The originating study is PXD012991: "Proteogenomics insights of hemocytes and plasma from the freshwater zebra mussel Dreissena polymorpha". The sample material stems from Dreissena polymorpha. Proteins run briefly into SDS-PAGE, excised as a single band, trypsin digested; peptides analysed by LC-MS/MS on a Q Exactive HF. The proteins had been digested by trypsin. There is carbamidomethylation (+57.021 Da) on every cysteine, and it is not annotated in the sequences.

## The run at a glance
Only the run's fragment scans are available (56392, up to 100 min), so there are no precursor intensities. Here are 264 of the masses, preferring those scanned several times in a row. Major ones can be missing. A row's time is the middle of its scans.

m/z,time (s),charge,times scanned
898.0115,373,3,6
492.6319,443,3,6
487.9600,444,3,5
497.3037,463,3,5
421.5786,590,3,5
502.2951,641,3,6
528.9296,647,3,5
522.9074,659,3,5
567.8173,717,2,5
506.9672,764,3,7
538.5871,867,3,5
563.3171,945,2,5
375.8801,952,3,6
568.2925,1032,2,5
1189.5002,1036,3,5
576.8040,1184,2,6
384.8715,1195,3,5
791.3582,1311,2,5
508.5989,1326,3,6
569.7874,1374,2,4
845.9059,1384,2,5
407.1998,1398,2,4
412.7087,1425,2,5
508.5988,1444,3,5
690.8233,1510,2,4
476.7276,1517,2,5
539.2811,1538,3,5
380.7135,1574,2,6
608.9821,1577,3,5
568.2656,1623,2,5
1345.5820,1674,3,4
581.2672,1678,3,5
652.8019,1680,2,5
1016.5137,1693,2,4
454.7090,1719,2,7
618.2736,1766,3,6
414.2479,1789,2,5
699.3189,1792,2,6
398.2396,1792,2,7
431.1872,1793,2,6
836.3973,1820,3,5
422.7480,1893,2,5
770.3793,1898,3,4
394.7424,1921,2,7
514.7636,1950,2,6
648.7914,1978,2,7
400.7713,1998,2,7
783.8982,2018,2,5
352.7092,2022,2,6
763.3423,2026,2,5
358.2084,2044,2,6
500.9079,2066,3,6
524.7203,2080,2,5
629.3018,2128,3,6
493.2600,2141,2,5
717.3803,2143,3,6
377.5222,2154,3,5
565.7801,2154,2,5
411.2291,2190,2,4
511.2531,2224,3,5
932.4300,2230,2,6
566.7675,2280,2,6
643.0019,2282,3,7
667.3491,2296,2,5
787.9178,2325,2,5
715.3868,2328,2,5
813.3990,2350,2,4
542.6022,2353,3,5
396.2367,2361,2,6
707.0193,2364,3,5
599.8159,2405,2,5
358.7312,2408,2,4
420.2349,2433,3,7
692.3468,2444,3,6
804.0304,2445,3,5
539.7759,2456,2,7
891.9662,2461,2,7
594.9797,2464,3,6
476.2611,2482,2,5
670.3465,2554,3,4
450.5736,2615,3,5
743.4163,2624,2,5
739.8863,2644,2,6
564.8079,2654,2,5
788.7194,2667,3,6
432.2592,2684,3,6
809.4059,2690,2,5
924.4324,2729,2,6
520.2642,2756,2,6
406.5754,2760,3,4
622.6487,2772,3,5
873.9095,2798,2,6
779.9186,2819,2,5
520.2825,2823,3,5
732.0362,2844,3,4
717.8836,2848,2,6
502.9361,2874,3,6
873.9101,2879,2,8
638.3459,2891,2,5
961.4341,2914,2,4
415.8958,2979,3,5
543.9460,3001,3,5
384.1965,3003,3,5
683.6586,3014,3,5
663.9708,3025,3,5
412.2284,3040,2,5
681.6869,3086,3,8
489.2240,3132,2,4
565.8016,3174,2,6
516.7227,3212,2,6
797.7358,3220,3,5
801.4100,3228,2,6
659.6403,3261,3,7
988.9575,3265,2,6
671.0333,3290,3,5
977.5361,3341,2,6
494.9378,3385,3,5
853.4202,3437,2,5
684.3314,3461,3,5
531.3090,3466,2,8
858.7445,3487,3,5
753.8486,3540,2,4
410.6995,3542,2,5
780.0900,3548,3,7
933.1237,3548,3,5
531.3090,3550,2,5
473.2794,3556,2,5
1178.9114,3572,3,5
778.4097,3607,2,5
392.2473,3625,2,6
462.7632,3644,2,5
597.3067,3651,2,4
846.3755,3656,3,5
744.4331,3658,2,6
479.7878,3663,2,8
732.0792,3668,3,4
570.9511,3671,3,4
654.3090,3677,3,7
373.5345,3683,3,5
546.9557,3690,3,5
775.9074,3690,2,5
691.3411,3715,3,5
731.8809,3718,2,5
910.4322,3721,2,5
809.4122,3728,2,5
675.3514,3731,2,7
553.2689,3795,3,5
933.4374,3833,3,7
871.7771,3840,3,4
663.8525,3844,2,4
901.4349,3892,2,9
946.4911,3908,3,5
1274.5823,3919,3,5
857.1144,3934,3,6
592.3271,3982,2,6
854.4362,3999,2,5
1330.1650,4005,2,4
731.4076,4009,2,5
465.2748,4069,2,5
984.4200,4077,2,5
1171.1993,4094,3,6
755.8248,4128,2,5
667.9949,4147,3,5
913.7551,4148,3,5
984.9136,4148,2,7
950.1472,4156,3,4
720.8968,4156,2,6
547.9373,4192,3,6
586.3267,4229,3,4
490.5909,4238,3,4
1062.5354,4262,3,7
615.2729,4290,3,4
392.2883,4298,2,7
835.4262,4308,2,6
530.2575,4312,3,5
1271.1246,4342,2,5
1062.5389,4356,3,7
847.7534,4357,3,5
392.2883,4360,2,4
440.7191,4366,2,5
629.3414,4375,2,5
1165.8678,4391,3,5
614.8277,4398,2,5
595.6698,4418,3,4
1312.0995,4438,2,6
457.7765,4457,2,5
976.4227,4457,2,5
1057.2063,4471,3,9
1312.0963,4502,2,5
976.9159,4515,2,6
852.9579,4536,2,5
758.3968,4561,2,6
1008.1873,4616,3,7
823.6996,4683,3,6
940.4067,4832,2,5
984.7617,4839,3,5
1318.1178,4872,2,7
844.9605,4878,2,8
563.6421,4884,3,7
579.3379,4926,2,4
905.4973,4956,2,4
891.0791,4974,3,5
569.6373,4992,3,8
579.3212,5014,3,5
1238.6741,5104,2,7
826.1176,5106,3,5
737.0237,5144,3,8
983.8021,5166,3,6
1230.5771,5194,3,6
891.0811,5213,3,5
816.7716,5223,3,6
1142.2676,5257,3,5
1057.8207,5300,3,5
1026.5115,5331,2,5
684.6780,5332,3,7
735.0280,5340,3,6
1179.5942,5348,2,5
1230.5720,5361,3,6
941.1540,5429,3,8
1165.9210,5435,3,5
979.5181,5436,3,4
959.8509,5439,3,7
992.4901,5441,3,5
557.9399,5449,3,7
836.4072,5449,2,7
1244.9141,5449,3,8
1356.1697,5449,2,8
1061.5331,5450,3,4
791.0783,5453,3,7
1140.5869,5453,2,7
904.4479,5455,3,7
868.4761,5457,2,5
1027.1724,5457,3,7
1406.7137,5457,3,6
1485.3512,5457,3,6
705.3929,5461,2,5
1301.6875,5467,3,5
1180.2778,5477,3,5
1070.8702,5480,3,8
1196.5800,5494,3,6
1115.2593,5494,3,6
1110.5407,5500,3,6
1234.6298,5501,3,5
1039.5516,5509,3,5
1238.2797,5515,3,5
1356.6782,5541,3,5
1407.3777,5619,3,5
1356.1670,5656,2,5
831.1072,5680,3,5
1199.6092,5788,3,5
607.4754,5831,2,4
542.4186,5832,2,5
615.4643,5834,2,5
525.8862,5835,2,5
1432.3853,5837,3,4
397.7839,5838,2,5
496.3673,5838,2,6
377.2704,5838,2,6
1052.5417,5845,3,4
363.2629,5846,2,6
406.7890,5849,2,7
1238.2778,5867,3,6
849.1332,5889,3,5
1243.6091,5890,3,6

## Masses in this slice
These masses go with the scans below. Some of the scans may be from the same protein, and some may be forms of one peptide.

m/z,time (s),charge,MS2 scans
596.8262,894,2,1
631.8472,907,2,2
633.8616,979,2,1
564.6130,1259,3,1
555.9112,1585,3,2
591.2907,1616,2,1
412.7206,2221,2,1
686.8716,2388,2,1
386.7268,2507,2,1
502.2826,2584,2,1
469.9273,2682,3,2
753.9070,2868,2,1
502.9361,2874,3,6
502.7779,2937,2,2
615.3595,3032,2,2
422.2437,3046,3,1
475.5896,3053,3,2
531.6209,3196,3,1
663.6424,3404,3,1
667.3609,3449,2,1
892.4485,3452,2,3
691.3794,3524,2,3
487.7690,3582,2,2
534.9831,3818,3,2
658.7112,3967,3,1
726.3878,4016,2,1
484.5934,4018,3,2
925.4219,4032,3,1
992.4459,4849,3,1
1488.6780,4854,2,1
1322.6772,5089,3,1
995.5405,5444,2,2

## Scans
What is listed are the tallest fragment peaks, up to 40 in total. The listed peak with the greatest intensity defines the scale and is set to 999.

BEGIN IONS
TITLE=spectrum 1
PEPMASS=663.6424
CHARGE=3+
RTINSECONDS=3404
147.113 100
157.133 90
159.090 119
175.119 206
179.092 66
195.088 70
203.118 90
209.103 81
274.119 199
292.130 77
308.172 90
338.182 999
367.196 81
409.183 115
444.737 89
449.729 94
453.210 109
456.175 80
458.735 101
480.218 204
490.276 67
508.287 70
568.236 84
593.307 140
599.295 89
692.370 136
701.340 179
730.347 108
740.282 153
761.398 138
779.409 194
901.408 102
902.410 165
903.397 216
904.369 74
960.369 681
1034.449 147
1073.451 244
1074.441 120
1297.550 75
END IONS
Plausible peptides:
  DGVHALVSHLGYGDDDYR, probability 99%
Annotation:
* 175.119 = y1
* 209.103 = int(HA)
* 308.172 = int(VHA)
* 338.182 = y2
* 409.183 = b4
* 449.729 = b9-H2O^2
* 453.210 = y3
* 458.735 = b9^2
* 480.218 = b5
* 568.236 = y4
* 593.307 = b6
* 692.370 = b7
* 740.282 = y6
* 761.398 = b8-H2O
* 779.409 = b8
* 960.369 = y8
* 1073.451 = y9
* 1297.550 = y11

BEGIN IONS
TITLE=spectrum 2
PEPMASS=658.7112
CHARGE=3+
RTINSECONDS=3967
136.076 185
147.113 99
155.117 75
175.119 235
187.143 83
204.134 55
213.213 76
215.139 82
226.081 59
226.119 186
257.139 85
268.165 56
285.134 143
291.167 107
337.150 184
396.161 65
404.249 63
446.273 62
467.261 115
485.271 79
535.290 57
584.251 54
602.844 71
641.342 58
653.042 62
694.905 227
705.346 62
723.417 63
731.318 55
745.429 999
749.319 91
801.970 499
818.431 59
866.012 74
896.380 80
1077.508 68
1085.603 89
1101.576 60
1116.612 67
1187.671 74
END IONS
Plausible peptides:
  ENKITAIASTIRFPGSLR, probability 90%
Annotation:
* 175.119 = y1
* 187.143 = int(IT-CO)
* 215.139 = int(IT)
* 226.081 = b2-H2O
* 467.261 = b4-H2O
* 485.271 = b4
* 602.844 = y11^2
* 694.905 = y13^2
* 723.417 = b13^2
* 745.429 = y14^2
* 801.970 = y15^2
* 866.012 = y16^2
* 1116.612 = y10-NH3
Further peaks fit a co-eluting peptide: HFETSFFFEEHMISGK (3+, m/z 658.30): y1 147.113, y2 204.134, b2 285.134, y3 291.167, y4 404.249, y5 535.290, y9 1077.508

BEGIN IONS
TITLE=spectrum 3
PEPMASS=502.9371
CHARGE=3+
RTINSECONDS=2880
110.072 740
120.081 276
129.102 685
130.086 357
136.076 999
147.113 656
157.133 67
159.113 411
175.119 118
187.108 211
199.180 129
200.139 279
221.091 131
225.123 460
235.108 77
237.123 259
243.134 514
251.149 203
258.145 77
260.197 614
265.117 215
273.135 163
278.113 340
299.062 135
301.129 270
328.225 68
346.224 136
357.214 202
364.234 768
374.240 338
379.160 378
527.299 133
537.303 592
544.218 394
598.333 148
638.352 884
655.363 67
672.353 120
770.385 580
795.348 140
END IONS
Plausible peptides:
  LLHYAGDVTYNIK, probability 99%
Annotation:
* 110.072 = imm H
* 129.102 = y1-H2O
* 130.086 = y1-NH3
* 136.076 = imm Y
* 147.113 = y1
* 199.180 = a2
* 235.108 = int(YA)
* 237.123 = int(TY-CO)
* 251.149 = int(LH)
* 260.197 = y2
* 265.117 = int(TY)
* 273.135 = int(HY-CO)
* 278.113 = int(YN)
* 301.129 = int(HY)
* 346.224 = b3-H2O
* 357.214 = y3-NH3
* 364.234 = b3
* 374.240 = y3
* 379.160 = int(TYN)
* 527.299 = b4
* 537.303 = y4
* 598.333 = b5
* 638.352 = y5
* 770.385 = b7

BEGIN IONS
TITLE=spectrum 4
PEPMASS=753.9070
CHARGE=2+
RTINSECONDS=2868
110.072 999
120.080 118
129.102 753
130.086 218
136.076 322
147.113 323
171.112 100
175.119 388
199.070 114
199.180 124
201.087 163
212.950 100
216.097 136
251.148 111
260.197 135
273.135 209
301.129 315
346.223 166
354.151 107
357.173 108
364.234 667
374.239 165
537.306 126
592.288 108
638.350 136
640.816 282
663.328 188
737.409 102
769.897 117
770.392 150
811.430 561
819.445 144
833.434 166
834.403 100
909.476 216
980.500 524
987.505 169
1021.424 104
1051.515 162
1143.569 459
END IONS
Same neutral mass as scan 3, in a different charge state and at about the same time. Shared peaks include scan 3's b3, y1, y2, y3, y4 and y5.
Plausible peptides:
  LLHYAGDVTYNIK, probability 90%
Annotation:
* 110.072 = imm H
* 129.102 = y1-H2O
* 130.086 = y1-NH3
* 136.076 = imm Y
* 147.113 = y1
* 199.180 = a2
* 251.148 = int(LH)
* 260.197 = y2
* 273.135 = int(HY-CO)
* 301.129 = int(HY)
* 346.223 = b3-H2O
* 364.234 = b3
* 374.239 = y3
* 537.306 = y4
* 638.350 = y5
* 640.816 = y11^2
* 909.476 = y8
* 980.500 = y9
* 1143.569 = y10

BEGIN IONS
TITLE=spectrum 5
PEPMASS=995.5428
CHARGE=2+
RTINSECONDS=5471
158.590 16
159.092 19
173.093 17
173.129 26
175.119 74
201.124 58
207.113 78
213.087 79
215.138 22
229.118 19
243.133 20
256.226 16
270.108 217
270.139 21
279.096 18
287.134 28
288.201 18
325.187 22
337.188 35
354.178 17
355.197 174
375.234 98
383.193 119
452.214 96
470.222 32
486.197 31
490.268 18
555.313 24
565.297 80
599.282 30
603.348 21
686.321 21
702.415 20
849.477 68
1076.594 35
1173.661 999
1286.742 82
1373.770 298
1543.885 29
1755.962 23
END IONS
Plausible peptides:
  SFPDGISIPNLFVLDLSR, probability 90%
Annotation:
* 173.129 = int(IS-CO)
* 175.119 = y1
* 201.124 = int(IS)
* 207.113 = a2
* 213.087 = int(PD)
* 229.118 = int(LD)
* 270.108 = int(PDG)
* 325.187 = int(IPN)
* 375.234 = y3
* 383.193 = int(PDGI)
* 470.222 = int(PDGIS)
* 486.197 = b5-H2O
* 490.268 = y4
* 599.282 = b6-H2O
* 603.348 = y5
* 686.321 = b7-H2O
* 702.415 = y6
* 849.477 = y7
* 1076.594 = y9
* 1173.661 = y10
* 1286.742 = y11
* 1373.770 = y12
* 1543.885 = y14
* 1755.962 = y16

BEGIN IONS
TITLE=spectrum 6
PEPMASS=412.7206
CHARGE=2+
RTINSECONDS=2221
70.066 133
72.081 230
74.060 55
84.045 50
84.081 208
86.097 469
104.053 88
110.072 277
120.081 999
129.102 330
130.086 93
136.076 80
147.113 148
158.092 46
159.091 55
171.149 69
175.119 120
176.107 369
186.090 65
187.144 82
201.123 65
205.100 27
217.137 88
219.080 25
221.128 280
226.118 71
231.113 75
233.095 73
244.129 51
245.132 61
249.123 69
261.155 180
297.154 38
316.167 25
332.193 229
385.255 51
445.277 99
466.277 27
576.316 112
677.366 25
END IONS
Plausible peptides:
  FTMIANK, probability 99%
Annotation:
* 74.060 = imm T
* 84.081 = imm K-NH3
* 86.097 = imm L/I
* 104.053 = imm M
* 120.081 = imm F
* 129.102 = y1-H2O
* 130.086 = y1-NH3
* 147.113 = y1
* 205.100 = int(TM-CO)
* 217.137 = int(MI-CO)
* 221.128 = a2
* 231.113 = b2-H2O
* 233.095 = int(TM)
* 244.129 = y2-NH3
* 245.132 = int(MI)
* 249.123 = b2
* 261.155 = y2
* 316.167 = int(MIA)
* 332.193 = y3
* 445.277 = y4
* 576.316 = y5
* 677.366 = y6

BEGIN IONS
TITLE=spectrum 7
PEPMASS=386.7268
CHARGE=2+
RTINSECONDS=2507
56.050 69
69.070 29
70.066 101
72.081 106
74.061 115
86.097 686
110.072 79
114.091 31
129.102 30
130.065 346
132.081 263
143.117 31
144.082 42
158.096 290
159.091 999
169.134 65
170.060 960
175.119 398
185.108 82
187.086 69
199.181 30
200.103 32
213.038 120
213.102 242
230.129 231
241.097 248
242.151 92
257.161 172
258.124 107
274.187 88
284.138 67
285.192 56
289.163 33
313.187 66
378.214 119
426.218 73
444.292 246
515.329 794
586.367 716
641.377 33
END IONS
Plausible peptides:
  WAAGIVR, probability 90%
Annotation:
* 72.081 = imm V
* 86.097 = imm L/I
* 159.091 = imm W
* 175.119 = y1
* 200.103 = int(AAG)
* 230.129 = a2
* 242.151 = int(AGI)
* 257.161 = y2-NH3
* 258.124 = b2
* 274.187 = y2
* 313.187 = int(AAGI)
* 378.214 = precursor-NH3^2
* 444.292 = y4
* 515.329 = y5
* 586.367 = y6

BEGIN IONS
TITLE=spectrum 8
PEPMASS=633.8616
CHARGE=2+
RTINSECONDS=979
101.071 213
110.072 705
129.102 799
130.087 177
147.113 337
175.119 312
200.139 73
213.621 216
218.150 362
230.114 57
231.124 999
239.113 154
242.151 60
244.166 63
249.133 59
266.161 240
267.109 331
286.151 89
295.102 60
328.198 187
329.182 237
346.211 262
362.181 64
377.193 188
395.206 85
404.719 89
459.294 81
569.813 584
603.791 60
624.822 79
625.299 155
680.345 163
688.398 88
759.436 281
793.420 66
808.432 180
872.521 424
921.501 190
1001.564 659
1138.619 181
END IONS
Plausible peptides:
  KHELATQIQAK, probability 99%
Annotation:
* 101.071 = imm Q
* 110.072 = imm H
* 129.102 = y1-H2O
* 130.087 = y1-NH3
* 147.113 = y1
* 200.139 = y2-H2O
* 218.150 = y2
* 230.114 = int(TQ)
* 239.113 = int(HE-CO)
* 242.151 = int(QI)
* 249.133 = b2-NH3
* 266.161 = b2
* 267.109 = int(HE)
* 328.198 = y3-H2O
* 329.182 = y3-NH3
* 346.211 = y3
* 377.193 = b3-H2O
* 395.206 = b3
* 404.719 = b7^2
* 459.294 = y4
* 569.813 = y10^2
* 688.398 = y6
* 759.436 = y7
* 808.432 = b7
* 872.521 = y8
* 1001.564 = y9
* 1138.619 = y10

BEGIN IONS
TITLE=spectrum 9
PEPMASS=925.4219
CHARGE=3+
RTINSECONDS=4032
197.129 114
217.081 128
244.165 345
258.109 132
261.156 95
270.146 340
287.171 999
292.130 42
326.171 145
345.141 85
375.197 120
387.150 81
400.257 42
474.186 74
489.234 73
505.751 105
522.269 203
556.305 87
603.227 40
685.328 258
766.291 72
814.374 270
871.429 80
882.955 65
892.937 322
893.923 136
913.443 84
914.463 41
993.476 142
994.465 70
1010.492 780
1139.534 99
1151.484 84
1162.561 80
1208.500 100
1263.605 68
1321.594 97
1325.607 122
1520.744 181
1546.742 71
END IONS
Plausible peptides:
  SEQEEYQKEGIQWEPVEYFNNK, probability 99%
Annotation:
* 197.129 = int(PV)
* 217.081 = b2
* 258.109 = int(EQ)
* 261.156 = y2
* 292.130 = int(YQ)
* 326.171 = int(EPV)
* 345.141 = b3
* 375.197 = y3
* 387.150 = int(EQE)
* 474.186 = b4
* 489.234 = int(PVEY)
* 505.751 = y8^2
* 522.269 = y4
* 603.227 = b5
* 685.328 = y5
* 766.291 = b6
* 814.374 = y6
* 913.443 = y7
* 993.476 = y8-NH3
* 1010.492 = y8
* 1139.534 = y9
* 1151.484 = b9
* 1208.500 = b10
* 1321.594 = b11
* 1325.607 = y10

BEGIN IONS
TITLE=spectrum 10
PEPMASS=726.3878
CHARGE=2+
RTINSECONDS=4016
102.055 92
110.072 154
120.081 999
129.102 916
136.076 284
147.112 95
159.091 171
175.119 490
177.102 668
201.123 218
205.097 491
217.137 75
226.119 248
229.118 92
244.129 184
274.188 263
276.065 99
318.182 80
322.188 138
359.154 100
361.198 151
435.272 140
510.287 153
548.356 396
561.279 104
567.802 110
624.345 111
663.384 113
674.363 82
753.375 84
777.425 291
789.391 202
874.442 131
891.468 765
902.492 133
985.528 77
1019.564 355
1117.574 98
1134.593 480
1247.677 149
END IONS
Plausible peptides:
  GFLDKNNDLLFR, probability 99%
Annotation:
* 120.081 = imm F
* 175.119 = y1
* 177.102 = a2
* 201.123 = int(LD-CO)
* 205.097 = b2
* 229.118 = int(LD)
* 244.129 = int(DK)
* 318.182 = b3
* 322.188 = y2
* 435.272 = y3
* 510.287 = y8^2
* 548.356 = y4
* 567.802 = y9^2
* 624.345 = y10^2
* 663.384 = y5
* 777.425 = y6
* 789.391 = b7
* 874.442 = y7-NH3
* 891.468 = y7
* 1019.564 = y8
* 1117.574 = y9-NH3
* 1134.593 = y9
* 1247.677 = y10

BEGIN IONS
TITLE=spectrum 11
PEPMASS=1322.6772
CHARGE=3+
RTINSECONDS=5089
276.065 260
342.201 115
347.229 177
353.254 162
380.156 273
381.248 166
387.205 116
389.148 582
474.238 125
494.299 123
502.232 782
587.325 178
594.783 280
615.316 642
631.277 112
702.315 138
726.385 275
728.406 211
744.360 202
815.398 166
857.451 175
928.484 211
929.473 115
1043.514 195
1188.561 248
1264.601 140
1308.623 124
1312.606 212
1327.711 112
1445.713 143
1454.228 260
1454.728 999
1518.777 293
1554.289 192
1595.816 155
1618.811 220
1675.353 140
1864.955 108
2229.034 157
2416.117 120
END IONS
Plausible peptides:
  IICDLIEAKPLGIISVLDEECLRPGDTTDMTFLSK with an M+3 precursor, probability 90%
Annotation:
* 342.201 = int(DLI)
* 347.229 = y3
* 381.248 = int(PLGI)
* 387.205 = b3
* 389.148 = int(ICD)
* 474.238 = a4
* 494.299 = y4
* 502.232 = b4
* 587.325 = a5
* 615.316 = b5
* 726.385 = y6
* 728.406 = b6
* 857.451 = b7
* 928.484 = b8
* 1043.514 = y9
* 1312.606 = y12
* 1445.713 = y26-NH3^2
* 1454.228 = y26^2
* 1454.728 = y26^2 iso1

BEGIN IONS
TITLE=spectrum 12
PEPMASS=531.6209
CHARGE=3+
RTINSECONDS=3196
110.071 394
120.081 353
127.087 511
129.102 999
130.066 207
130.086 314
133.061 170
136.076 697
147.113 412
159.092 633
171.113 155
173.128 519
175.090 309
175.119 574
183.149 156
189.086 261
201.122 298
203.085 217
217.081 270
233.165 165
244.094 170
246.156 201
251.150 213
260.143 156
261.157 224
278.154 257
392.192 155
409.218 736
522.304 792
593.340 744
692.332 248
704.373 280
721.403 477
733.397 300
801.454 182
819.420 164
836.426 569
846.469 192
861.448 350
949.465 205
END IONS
Plausible peptides:
  MKSPLTVDQALYAR, probability 99%
Annotation:
* 136.076 = imm Y
* 175.119 = y1
* 246.156 = y2
* 260.143 = b2
* 392.192 = y3-NH3
* 409.218 = y3
* 522.304 = y4
* 593.340 = y5
* 704.373 = y6-NH3
* 721.403 = y6
* 836.426 = y7

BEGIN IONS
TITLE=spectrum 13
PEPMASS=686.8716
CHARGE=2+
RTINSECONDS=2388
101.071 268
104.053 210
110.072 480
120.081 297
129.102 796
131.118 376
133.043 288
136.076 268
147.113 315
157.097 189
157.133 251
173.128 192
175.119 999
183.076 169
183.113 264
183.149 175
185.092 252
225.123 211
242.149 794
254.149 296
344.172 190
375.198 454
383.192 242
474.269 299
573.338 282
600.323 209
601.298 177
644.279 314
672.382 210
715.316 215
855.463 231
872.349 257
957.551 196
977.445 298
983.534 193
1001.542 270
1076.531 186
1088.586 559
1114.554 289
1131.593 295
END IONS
Plausible peptides:
  IQMQQK(carb)VVAER, probability 90%
Annotation:
* 101.071 = imm Q
* 104.053 = imm M
* 175.119 = y1
* 225.123 = b2-NH3
* 242.149 = b2
* 375.198 = y3
* 474.269 = y4
* 573.338 = y5
* 855.463 = y7-NH3
* 983.534 = y8-NH3
* 1131.593 = y9

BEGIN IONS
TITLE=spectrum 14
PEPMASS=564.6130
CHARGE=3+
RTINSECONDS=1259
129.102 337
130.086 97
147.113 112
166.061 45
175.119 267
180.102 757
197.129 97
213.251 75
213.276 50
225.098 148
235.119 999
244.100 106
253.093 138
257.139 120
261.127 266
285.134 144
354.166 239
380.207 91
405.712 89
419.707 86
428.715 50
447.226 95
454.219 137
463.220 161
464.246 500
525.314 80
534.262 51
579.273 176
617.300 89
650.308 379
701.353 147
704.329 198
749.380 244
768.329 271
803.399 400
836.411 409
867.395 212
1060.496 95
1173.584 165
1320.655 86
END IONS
Plausible peptides:
  HPHFISHSVADTSTR, probability 99%
Annotation:
* 175.119 = y1
* 225.098 = int(SH)
* 235.119 = b2
* 257.139 = int(HF-CO)
* 285.134 = int(HF)
* 354.166 = b3-H2O
* 419.707 = b7-H2O^2
* 428.715 = b7^2
* 463.220 = b8-H2O^2
* 464.246 = y4
* 579.273 = y5
* 650.308 = y6
* 701.353 = b6-H2O
* 749.380 = y7
* 836.411 = y8
* 1060.496 = y10
* 1173.584 = y11
* 1320.655 = y12
Further peaks fit a co-eluting peptide: LM(ox)VSM(ox)STGNR (2+, m/z 564.26): b2 261.127, b4 447.226, y5 534.262, y7 768.329, y8 867.395

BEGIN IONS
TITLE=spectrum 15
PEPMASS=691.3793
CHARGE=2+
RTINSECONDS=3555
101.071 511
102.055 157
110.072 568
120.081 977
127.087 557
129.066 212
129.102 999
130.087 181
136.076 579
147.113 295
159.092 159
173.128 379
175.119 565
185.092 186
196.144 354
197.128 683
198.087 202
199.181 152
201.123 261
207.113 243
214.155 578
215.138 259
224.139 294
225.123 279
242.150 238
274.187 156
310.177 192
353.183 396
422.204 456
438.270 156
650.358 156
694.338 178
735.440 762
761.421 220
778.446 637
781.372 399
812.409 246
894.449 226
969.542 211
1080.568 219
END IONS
Plausible peptides: no peptide assigned

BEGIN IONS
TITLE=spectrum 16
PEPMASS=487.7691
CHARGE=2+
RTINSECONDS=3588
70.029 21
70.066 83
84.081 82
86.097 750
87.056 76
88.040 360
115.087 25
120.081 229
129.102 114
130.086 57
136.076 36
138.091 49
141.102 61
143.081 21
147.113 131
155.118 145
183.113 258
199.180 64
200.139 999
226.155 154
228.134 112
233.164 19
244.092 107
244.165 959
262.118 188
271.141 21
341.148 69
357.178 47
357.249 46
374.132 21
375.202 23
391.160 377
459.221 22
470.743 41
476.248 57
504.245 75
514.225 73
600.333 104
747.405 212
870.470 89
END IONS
Plausible peptides:
  NLFNEIPK, probability 99%
Annotation:
* 70.066 = imm P
* 84.081 = imm K-NH3
* 86.097 = imm L/I
* 87.056 = a1
* 120.081 = imm F
* 129.102 = y1-H2O
* 130.086 = y1-NH3
* 147.113 = y1
* 200.139 = a2
* 226.155 = y2-H2O
* 228.134 = b2
* 244.092 = int(NE)
* 244.165 = y2
* 262.118 = int(FN)
* 357.178 = int(NEI)
* 357.249 = y3
* 375.202 = b3
* 391.160 = int(FNE)
* 504.245 = int(LFNE)
* 600.333 = y5
* 747.405 = y6

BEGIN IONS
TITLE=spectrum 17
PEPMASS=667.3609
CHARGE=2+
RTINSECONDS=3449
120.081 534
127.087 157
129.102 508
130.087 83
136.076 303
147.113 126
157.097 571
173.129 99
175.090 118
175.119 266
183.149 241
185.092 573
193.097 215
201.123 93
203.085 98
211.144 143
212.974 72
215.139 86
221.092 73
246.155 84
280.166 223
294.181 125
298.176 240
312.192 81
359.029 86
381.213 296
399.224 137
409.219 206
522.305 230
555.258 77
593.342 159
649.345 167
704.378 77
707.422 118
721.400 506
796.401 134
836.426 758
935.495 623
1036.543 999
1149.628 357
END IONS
Compared with scan 12, the neutral mass is about 259.13 Da lighter. Recurring here: scan 12's y1, y2, y3, y4, y5, y6 and y7.
Plausible peptides:
  SPLTVDQALYAR, probability 99%
Annotation:
* 136.076 = imm Y
* 157.097 = a2
* 173.129 = int(TV-CO)
* 175.119 = y1
* 183.149 = int(PL-CO)
* 185.092 = b2
* 201.123 = int(TV)
* 211.144 = int(PL)
* 215.139 = int(LT)
* 246.155 = y2
* 280.166 = b3-H2O
* 294.181 = int(PLT-H2O)
* 298.176 = b3
* 312.192 = int(PLT)
* 381.213 = b4-H2O
* 399.224 = b4
* 409.219 = y3
* 522.305 = y4
* 593.342 = y5
* 704.378 = y6-NH3
* 721.400 = y6
* 836.426 = y7
* 935.495 = y8
* 1036.543 = y9
* 1149.628 = y10

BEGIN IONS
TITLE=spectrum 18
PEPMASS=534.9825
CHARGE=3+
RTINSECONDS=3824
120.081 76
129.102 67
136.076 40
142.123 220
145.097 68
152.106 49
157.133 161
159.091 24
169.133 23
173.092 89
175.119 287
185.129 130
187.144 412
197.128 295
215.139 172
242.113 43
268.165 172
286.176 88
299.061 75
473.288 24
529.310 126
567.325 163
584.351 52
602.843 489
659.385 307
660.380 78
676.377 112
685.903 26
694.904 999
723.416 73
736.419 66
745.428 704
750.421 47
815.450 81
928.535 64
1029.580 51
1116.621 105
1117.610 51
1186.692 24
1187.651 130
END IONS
Relative to scan 2, this peptide measures about 371.19 Da lighter. Shared peaks include that scan's y1, y11^2, y13^2 and y14^2.
Plausible peptides:
  ITAIASTIRFPGSLR, probability 99%
Annotation:
* 120.081 = imm F
* 145.097 = int(TA-CO)
* 157.133 = int(AI-CO)
* 173.092 = int(TA)
* 175.119 = y1
* 185.129 = int(AI)
* 187.144 = a2
* 197.128 = b2-H2O
* 215.139 = b2
* 242.113 = int(PGS)
* 268.165 = b3-H2O
* 286.176 = b3
* 473.288 = y8^2
* 529.310 = y5
* 567.325 = y10^2
* 602.843 = y11^2
* 659.385 = y12^2
* 676.377 = y6
* 685.903 = y13-H2O^2
* 694.904 = y13^2
* 736.419 = y14-H2O^2
* 745.428 = y14^2
* 815.450 = y7-NH3
* 928.535 = y8-NH3
* 1029.580 = y9-NH3
* 1116.621 = y10-NH3
* 1187.651 = y11-NH3

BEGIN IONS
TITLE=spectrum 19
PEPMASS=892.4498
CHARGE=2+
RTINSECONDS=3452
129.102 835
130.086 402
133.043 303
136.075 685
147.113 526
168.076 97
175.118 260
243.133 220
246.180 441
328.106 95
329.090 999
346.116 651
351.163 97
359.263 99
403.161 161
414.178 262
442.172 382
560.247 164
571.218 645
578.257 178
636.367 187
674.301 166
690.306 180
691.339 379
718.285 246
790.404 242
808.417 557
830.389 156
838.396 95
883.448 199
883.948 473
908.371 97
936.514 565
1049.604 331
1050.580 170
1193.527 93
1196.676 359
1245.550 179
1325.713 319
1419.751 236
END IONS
Plausible peptides:
  QGCIEFIKGDNYLVK, probability 90%
Annotation:
* 129.102 = y1-H2O
* 130.086 = y1-NH3
* 133.043 = imm C(cam)
* 136.075 = imm Y
* 147.113 = y1
* 168.076 = b2-H2O
* 243.133 = int(IE)
* 246.180 = y2
* 328.106 = b3-H2O
* 329.090 = b3-NH3
* 346.116 = b3
* 359.263 = y3
* 403.161 = int(CIE)
* 442.172 = b4-NH3
* 571.218 = b5-NH3
* 636.367 = y5
* 718.285 = b6-NH3
* 790.404 = y7-H2O
* 808.417 = y7
* 830.389 = b7-H2O
* 883.448 = precursor-H2O^2
* 883.948 = precursor-NH3^2
* 936.514 = y8
* 1049.604 = y9
* 1196.676 = y10
* 1245.550 = b11-NH3
* 1325.713 = y11

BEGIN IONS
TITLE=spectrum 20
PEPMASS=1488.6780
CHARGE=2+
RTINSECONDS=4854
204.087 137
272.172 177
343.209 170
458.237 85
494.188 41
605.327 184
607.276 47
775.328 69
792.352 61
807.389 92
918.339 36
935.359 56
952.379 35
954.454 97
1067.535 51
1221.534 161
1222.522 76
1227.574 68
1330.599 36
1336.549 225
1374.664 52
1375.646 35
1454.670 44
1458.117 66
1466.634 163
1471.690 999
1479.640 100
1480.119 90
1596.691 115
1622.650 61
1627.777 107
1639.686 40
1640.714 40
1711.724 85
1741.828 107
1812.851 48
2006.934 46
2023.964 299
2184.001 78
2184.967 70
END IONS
Plausible peptides:
  YTDNLNACPNANGVPFCLFSDSETLR with an M+1 precursor, probability 99%
Annotation:
* 494.188 = b4
* 605.327 = y5
* 607.276 = b5
* 775.328 = b7-NH3
* 792.352 = b7
* 807.389 = y7
* 935.359 = b8-NH3
* 952.379 = b8
* 954.454 = y8
* 1067.535 = y9
* 1227.574 = y10
* 1454.670 = y12-NH3
* 1471.690 = y12
* 1479.640 = precursor-NH3^2
* 1627.777 = y14
* 1741.828 = y15
* 1812.851 = y16
* 2006.934 = y18-NH3
* 2023.964 = y18
* 2184.001 = y19

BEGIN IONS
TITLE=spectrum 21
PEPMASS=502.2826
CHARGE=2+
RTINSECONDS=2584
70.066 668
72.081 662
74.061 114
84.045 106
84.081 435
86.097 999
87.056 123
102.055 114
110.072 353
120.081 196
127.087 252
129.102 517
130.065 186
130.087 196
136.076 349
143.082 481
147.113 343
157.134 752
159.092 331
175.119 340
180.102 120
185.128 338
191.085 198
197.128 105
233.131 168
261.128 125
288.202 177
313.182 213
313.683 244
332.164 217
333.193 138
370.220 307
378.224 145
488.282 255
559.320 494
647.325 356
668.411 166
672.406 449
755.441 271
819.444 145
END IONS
Plausible peptides:
  ALM(ox)LAGNGLK, probability 99%
Annotation:
* 84.081 = imm K-NH3
* 86.097 = imm L/I
* 87.056 = imm N
* 129.102 = y1-H2O
* 130.087 = y1-NH3
* 147.113 = y1
* 157.134 = a2
* 185.128 = b2
* 332.164 = b3
* 488.282 = y5
* 559.320 = y6
* 672.406 = y7
* 755.441 = y8-CH4SO
* 819.444 = y8

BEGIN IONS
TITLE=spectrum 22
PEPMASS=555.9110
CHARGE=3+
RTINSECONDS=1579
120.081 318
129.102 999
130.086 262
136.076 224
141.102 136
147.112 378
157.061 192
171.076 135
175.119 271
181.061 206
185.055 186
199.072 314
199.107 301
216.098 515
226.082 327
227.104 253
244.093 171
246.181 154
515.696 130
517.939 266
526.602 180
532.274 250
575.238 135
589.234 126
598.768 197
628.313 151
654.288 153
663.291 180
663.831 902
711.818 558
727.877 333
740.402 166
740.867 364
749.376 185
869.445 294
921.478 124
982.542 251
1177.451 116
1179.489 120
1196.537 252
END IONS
Plausible peptides:
  NEPECDENREFVK, probability 99%
Annotation:
* 120.081 = imm F
* 129.102 = y1-H2O
* 130.086 = y1-NH3
* 147.112 = y1
* 216.098 = a2
* 226.082 = b2-H2O
* 244.093 = b2
* 246.181 = y2
* 598.768 = y9^2
* 654.288 = y10-H2O^2
* 663.291 = y10^2
* 711.818 = y11^2
* 921.478 = y7
* 1196.537 = y9

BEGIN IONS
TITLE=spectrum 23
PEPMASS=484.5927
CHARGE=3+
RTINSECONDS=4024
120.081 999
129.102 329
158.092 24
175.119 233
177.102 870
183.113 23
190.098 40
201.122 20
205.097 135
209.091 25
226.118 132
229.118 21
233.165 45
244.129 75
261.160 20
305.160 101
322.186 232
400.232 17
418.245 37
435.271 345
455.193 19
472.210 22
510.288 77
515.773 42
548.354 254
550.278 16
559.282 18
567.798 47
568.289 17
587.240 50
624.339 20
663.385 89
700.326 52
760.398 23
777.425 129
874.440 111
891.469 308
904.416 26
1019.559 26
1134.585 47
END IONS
Same neutral mass as scan 10, in a different charge state and at about the same time. Recurring here: that scan's y5, y6, y7, y8, y8^2, y9, y9^2 and y10^2.
Plausible peptides:
  GFLDKNNDLLFR, probability 99%
Annotation:
* 120.081 = imm F
* 158.092 = y1-NH3
* 175.119 = y1
* 177.102 = a2
* 201.122 = int(LD-CO)
* 205.097 = b2
* 229.118 = int(LD)
* 233.165 = int(FL-CO)
* 244.129 = int(DK)
* 261.160 = int(FL)
* 305.160 = y2-NH3
* 322.186 = y2
* 418.245 = y3-NH3
* 435.271 = y3
* 510.288 = y8^2
* 548.354 = y4
* 559.282 = y9-NH3^2
* 567.798 = y9^2
* 624.339 = y10^2
* 663.385 = y5
* 760.398 = y6-NH3
* 777.425 = y6
* 874.440 = y7-NH3
* 891.469 = y7
* 904.416 = b8
* 1019.559 = y8
* 1134.585 = y9

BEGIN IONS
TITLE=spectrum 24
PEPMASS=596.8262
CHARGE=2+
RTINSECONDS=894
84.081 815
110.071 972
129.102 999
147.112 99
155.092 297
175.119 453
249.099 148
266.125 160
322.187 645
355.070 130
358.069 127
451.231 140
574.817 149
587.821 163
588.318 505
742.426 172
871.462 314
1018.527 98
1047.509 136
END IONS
Plausible peptides:
  KTIQRDEFR, probability 90%
Annotation:
* 84.081 = imm K-NH3
* 175.119 = y1
* 322.187 = y2
* 451.231 = y3
* 587.821 = precursor-H2O^2
* 742.426 = b6
* 871.462 = b7
* 1018.527 = b8

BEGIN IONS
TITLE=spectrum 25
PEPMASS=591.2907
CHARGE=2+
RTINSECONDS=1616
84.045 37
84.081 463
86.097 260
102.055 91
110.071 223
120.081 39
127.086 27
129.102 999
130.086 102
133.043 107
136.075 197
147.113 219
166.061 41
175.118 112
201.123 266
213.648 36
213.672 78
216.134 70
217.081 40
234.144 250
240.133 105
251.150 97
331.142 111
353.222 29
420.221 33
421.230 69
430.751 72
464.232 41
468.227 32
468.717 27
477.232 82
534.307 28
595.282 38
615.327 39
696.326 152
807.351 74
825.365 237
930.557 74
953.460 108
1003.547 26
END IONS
Plausible peptides:
  DLKETMTESK, probability 99%
Annotation:
* 84.045 = imm E-H2O
* 84.081 = imm K-NH3
* 86.097 = imm L/I
* 102.055 = imm E
* 129.102 = y1-H2O
* 130.086 = y1-NH3
* 147.113 = y1
* 201.123 = a2
* 216.134 = y2-H2O
* 234.144 = y2
* 464.232 = y4
* 468.227 = y8-H2O^2
* 468.717 = y8-NH3^2
* 477.232 = y8^2
* 595.282 = y5
* 696.326 = y6
* 807.351 = y7-H2O
* 825.365 = y7
* 953.460 = y8

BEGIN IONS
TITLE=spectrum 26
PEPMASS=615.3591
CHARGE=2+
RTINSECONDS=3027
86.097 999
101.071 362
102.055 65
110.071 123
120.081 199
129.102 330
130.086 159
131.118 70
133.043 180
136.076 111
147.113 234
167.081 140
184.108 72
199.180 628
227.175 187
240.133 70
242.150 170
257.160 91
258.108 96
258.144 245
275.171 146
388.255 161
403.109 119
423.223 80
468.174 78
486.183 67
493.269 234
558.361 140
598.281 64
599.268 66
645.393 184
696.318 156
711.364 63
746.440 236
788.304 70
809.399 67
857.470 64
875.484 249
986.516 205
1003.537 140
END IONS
Plausible peptides:
  LLQETSGLLQK, probability 99%
Annotation:
* 86.097 = imm L/I
* 101.071 = imm Q
* 102.055 = imm E
* 129.102 = y1-H2O
* 130.086 = y1-NH3
* 147.113 = y1
* 199.180 = a2
* 227.175 = b2
* 242.150 = int(LQ)
* 257.160 = y2-H2O
* 258.108 = int(QE)
* 258.144 = y2-NH3
* 275.171 = y2
* 388.255 = y3
* 493.269 = y9-H2O^2
* 558.361 = y5
* 645.393 = y6
* 711.364 = b7-H2O
* 746.440 = y7
* 857.470 = y8-H2O
* 875.484 = y8
* 986.516 = y9-NH3
* 1003.537 = y9

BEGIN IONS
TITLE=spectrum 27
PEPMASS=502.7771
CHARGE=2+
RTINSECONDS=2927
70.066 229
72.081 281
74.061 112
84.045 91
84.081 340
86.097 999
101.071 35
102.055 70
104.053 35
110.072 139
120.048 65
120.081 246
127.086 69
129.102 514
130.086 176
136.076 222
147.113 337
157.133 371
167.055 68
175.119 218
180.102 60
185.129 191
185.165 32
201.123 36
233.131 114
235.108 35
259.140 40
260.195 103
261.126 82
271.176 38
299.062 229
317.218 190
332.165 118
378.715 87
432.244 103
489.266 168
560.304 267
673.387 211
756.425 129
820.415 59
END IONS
Compared with scan 21, the neutral mass is about 0.99 Da heavier. Shared peaks include scan 21's b2, b3 and y1. Shifted by that mass: scan 21's y5 to 489.266, y6 to 560.304, y7 to 673.387, y8 to 820.415.
Plausible peptides:
  ALM(ox)LAGN(deam)GLK, probability 99%
Annotation:
* 84.081 = imm K-NH3
* 86.097 = imm L/I
* 104.053 = imm M
* 129.102 = y1-H2O
* 130.086 = y1-NH3
* 147.113 = y1
* 157.133 = a2
* 185.129 = b2
* 233.131 = int(LM(ox)-CO)
* 260.195 = y2
* 261.126 = int(LM(ox))
* 317.218 = y3
* 332.165 = b3
* 432.244 = y4
* 489.266 = y5
* 560.304 = y6
* 673.387 = y7
* 756.425 = y8-CH4SO
* 820.415 = y8

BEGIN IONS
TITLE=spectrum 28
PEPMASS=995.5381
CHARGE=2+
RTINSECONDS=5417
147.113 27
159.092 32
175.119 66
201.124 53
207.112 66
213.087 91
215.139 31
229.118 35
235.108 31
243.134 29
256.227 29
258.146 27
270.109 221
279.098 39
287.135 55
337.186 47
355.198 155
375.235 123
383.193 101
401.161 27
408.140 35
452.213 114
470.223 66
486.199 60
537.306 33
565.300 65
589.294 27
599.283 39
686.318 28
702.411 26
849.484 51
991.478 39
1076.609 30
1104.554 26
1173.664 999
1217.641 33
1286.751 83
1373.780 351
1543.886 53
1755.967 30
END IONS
The same precursor as scan 5. The peaks in common include scan 5's y6, y7, y9, y10, y11, y12, y14 and y16.
Plausible peptides:
  SFPDGISIPNLFVLDLSR, probability 99%
Annotation:
* 175.119 = y1
* 201.124 = int(IS)
* 207.112 = a2
* 213.087 = int(PD)
* 229.118 = int(LD)
* 235.108 = b2
* 258.146 = int(GIS)
* 270.109 = int(PDG)
* 375.235 = y3
* 383.193 = int(PDGI)
* 470.223 = int(PDGIS)
* 486.199 = b5-H2O
* 599.283 = b6-H2O
* 686.318 = b7-H2O
* 702.411 = y6
* 849.484 = y7
* 1076.609 = y9
* 1173.664 = y10
* 1286.751 = y11
* 1373.780 = y12
* 1543.886 = y14
* 1755.967 = y16

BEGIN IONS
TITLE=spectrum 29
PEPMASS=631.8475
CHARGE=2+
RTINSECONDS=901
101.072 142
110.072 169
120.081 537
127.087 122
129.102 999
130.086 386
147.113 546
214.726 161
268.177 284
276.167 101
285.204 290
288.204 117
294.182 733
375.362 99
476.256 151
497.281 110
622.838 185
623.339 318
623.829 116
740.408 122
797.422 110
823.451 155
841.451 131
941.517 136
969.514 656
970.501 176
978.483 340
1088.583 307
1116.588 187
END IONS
Plausible peptides:
  KRPDTAATQFK, probability 99%
Annotation:
* 101.072 = imm Q
* 120.081 = imm F
* 129.102 = y1-H2O
* 130.086 = y1-NH3
* 147.113 = y1
* 268.177 = b2-NH3
* 285.204 = b2
* 294.182 = y2
* 476.256 = b9-H2O^2
* 497.281 = b4
* 622.838 = precursor-H2O^2
* 623.339 = precursor-NH3^2
* 740.408 = b7
* 823.451 = b8-H2O
* 841.451 = b8
* 941.517 = a9
* 969.514 = b9
* 978.483 = y9
* 1088.583 = a10
* 1116.588 = b10

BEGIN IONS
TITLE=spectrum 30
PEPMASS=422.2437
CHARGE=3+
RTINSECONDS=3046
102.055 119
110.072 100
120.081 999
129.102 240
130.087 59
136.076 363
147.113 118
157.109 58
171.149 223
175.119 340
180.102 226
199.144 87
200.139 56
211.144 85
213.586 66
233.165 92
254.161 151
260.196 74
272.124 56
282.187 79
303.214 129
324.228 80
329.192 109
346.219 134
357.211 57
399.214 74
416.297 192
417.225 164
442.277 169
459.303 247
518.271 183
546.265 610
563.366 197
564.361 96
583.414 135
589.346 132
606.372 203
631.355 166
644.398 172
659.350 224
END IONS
Plausible peptides:
  RPYELFLK(carb)R, probability 90%
Annotation:
* 102.055 = imm E
* 120.081 = imm F
* 136.076 = imm Y
* 157.109 = y1-H2O
* 175.119 = y1
* 254.161 = b2
* 329.192 = y2-NH3
* 346.219 = y2
* 399.214 = b3-H2O
* 417.225 = b3
* 442.277 = y3-NH3
* 459.303 = y3
* 518.271 = a4
* 546.265 = b4
* 589.346 = y4-NH3
* 606.372 = y4
* 631.355 = a5
* 659.350 = b5

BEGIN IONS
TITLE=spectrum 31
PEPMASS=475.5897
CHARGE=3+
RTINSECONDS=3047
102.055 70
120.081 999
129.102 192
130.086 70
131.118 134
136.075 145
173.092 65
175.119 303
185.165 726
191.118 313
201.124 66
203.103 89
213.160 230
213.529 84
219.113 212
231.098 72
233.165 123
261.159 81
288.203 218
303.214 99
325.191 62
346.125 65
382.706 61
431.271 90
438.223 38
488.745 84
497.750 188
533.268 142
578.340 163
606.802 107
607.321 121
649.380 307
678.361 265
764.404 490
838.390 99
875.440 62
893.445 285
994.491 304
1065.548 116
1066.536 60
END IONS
Plausible peptides:
  VLFATEDAFQKR, probability 99%
Annotation:
* 102.055 = imm E
* 120.081 = imm F
* 173.092 = int(AT)
* 175.119 = y1
* 185.165 = a2
* 191.118 = int(FA-CO)
* 203.103 = int(TE-CO)
* 213.160 = b2
* 219.113 = int(FA)
* 231.098 = int(TE)
* 233.165 = int(LF-CO)
* 261.159 = int(LF)
* 303.214 = y2
* 325.191 = y5^2
* 346.125 = int(TED)
* 382.706 = y6^2
* 431.271 = b4
* 438.223 = y7-H2O^2
* 488.745 = y8-H2O^2
* 497.750 = y8^2
* 533.268 = y9^2
* 578.340 = y4
* 606.802 = y10^2
* 649.380 = y5
* 764.404 = y6
* 875.440 = y7-H2O
* 893.445 = y7
* 994.491 = b9
* 1065.548 = y9

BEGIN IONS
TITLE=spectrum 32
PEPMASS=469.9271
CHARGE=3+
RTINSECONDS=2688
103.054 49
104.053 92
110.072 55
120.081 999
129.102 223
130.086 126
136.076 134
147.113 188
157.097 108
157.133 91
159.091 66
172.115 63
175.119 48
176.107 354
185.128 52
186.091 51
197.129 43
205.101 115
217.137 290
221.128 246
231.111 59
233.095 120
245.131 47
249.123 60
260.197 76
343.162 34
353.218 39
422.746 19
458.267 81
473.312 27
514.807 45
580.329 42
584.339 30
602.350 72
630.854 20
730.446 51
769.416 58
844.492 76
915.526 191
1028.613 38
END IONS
Relative to scan 6, the neutral mass is about 583.33 Da heavier. Shared peaks include that scan's b2 and y1. Moved by the same mass: that scan's y2 to 844.492 (y7 here), y3 to 915.526 (y8 here), y4 to 1028.613 (y9 here).
Plausible peptides:
  FTMIANKENVLK, probability 99%
Annotation:
* 104.053 = imm M
* 120.081 = imm F
* 129.102 = y1-H2O
* 130.086 = y1-NH3
* 147.113 = y1
* 157.133 = int(IA-CO)
* 185.128 = int(IA)
* 205.101 = int(TM-CO)
* 217.137 = int(MI-CO)
* 221.128 = a2
* 231.111 = b2-H2O
* 233.095 = int(TM)
* 245.131 = int(MI)
* 249.123 = b2
* 260.197 = y2
* 343.162 = int(ENV)
* 422.746 = y7^2
* 458.267 = y8^2
* 473.312 = y4
* 514.807 = y9^2
* 580.329 = y10^2
* 584.339 = y5-H2O
* 602.350 = y5
* 630.854 = y11^2
* 730.446 = y6
* 844.492 = y7
* 915.526 = y8
* 1028.613 = y9

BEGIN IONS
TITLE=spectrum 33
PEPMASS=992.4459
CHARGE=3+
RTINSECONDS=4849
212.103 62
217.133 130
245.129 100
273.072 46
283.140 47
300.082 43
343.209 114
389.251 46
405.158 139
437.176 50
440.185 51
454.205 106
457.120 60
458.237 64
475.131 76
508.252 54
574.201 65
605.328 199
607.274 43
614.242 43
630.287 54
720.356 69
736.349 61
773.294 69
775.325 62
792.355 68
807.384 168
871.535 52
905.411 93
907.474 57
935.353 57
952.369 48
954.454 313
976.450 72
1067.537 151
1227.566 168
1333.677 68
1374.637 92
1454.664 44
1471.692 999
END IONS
Plausible peptides:
  YTDNLNACPNANGVPFCLFSDSETLR, probability 90%
Annotation:
* 212.103 = int(PN)
* 217.133 = int(PF-CO)
* 245.129 = int(PF)
* 283.140 = int(PNA)
* 389.251 = y3
* 405.158 = int(PFC)
* 454.205 = int(PNANG)
* 605.328 = y5
* 607.274 = b5
* 720.356 = y6
* 736.349 = y12^2
* 775.325 = b7-NH3
* 792.355 = b7
* 807.384 = y7
* 935.353 = b8-NH3
* 954.454 = y8
* 1067.537 = y9
* 1227.566 = y10
* 1374.637 = y11
* 1454.664 = y12-NH3
* 1471.692 = y12

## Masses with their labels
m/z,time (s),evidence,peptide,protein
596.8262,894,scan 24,KTIQRDEFR,Uncharacterized protein (A0A9D4S3Y4)
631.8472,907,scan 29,KRPDTAATQFK,Uncharacterized protein (A0A9D4S3Y4)
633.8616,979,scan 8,KHELATQIQAK,Uncharacterized protein (A0A9D4S3Y4)
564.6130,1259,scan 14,HPHFISHSVADTSTR,Uncharacterized protein (A0A9D4S3Y4)
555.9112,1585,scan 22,NEPECDENREFVK,Uncharacterized protein (A0A9D4S3Y4)
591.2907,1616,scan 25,DLKETMTESK,Uncharacterized protein (A0A9D4S3Y4)
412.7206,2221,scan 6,FTMIANK,Uncharacterized protein (A0A9D4S3Y4)
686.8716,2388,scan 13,IQMQQK(carb)VVAER,Uncharacterized protein (A0A9D4S3Y4)
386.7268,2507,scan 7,WAAGIVR,Uncharacterized protein (A0A9D4S3Y4)
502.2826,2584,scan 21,ALM(ox)LAGNGLK,Uncharacterized protein (A0A9D4RQR9)
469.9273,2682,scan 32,FTMIANKENVLK,Uncharacterized protein (A0A9D4S3Y4)
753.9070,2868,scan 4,LLHYAGDVTYNIK,Uncharacterized protein (A0A9D4S3Y4)
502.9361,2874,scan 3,LLHYAGDVTYNIK,Uncharacterized protein (A0A9D4S3Y4)
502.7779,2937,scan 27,ALM(ox)LAGN(deam)GLK,Uncharacterized protein (A0A9D4RQR9)
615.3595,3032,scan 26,LLQETSGLLQK,Uncharacterized protein (A0A9D4S3Y4)
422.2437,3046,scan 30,RPYELFLK(carb)R,Uncharacterized protein (A0A9D4S3Y4)
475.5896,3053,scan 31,VLFATEDAFQKR,Uncharacterized protein (A0A9D4S3Y4)
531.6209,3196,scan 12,MKSPLTVDQALYAR,Uncharacterized protein (A0A9D4S3Y4)
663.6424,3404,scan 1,DGVHALVSHLGYGDDDYR,Uncharacterized protein (A0A9D4S3Y4)
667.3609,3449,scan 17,SPLTVDQALYAR,Uncharacterized protein (A0A9D4S3Y4)
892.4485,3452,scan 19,QGCIEFIKGDNYLVK,Uncharacterized protein (A0A9D4S3Y4)
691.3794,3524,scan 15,unassigned,-
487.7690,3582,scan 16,NLFNEIPK,Uncharacterized protein (A0A9D4RQR9)
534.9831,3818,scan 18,ITAIASTIRFPGSLR,Uncharacterized protein (A0A9D4RQR9)
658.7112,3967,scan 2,ENKITAIASTIRFPGSLR,Uncharacterized protein (A0A9D4RQR9)
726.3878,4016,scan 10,GFLDKNNDLLFR,Uncharacterized protein (A0A9D4S3Y4)
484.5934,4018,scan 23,GFLDKNNDLLFR,Uncharacterized protein (A0A9D4S3Y4)
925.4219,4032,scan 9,SEQEEYQKEGIQWEPVEYFNNK,Uncharacterized protein (A0A9D4S3Y4)
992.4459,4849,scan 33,YTDNLNACPNANGVPFCLFSDSETLR,Uncharacterized protein (A0A9D4RQR9)
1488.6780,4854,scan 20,YTDNLNACPNANGVPFCLFSDSETLR with an M+1 precursor,Uncharacterized protein (A0A9D4RQR9)
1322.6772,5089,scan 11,IICDLIEAKPLGIISVLDEECLRPGDTTDMTFLSK with an M+3 precursor,Uncharacterized protein (A0A9D4S3Y4)
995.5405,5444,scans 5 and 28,SFPDGISIPNLFVLDLSR,Uncharacterized protein (A0A9D4RQR9)

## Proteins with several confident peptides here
- Scans 1, 3, 4, 6, 7, 8, 9, 10, 11, 12, 13, 14, 17, 19, 22, 23, 24, 25, 26, 29, 30, 31 and 32: 21 peptides of Uncharacterized protein (DPMN_013757, A0A9D4S3Y4). These scans cover residues 1-14, 87-143, 151-209, 226-236, 297-305, 323-340, 353-375, 413-419, 429-441, 470-480, 500-510, 649-660 and 676-690 of its 706 residues.
- Scans 2, 5, 16, 18, 20, 21, 27, 28 and 33: 6 peptides of Uncharacterized protein (DPMN_001921, A0A9D4RQR9). These scans cover residues 115-168 and 193-218 of its 309 residues.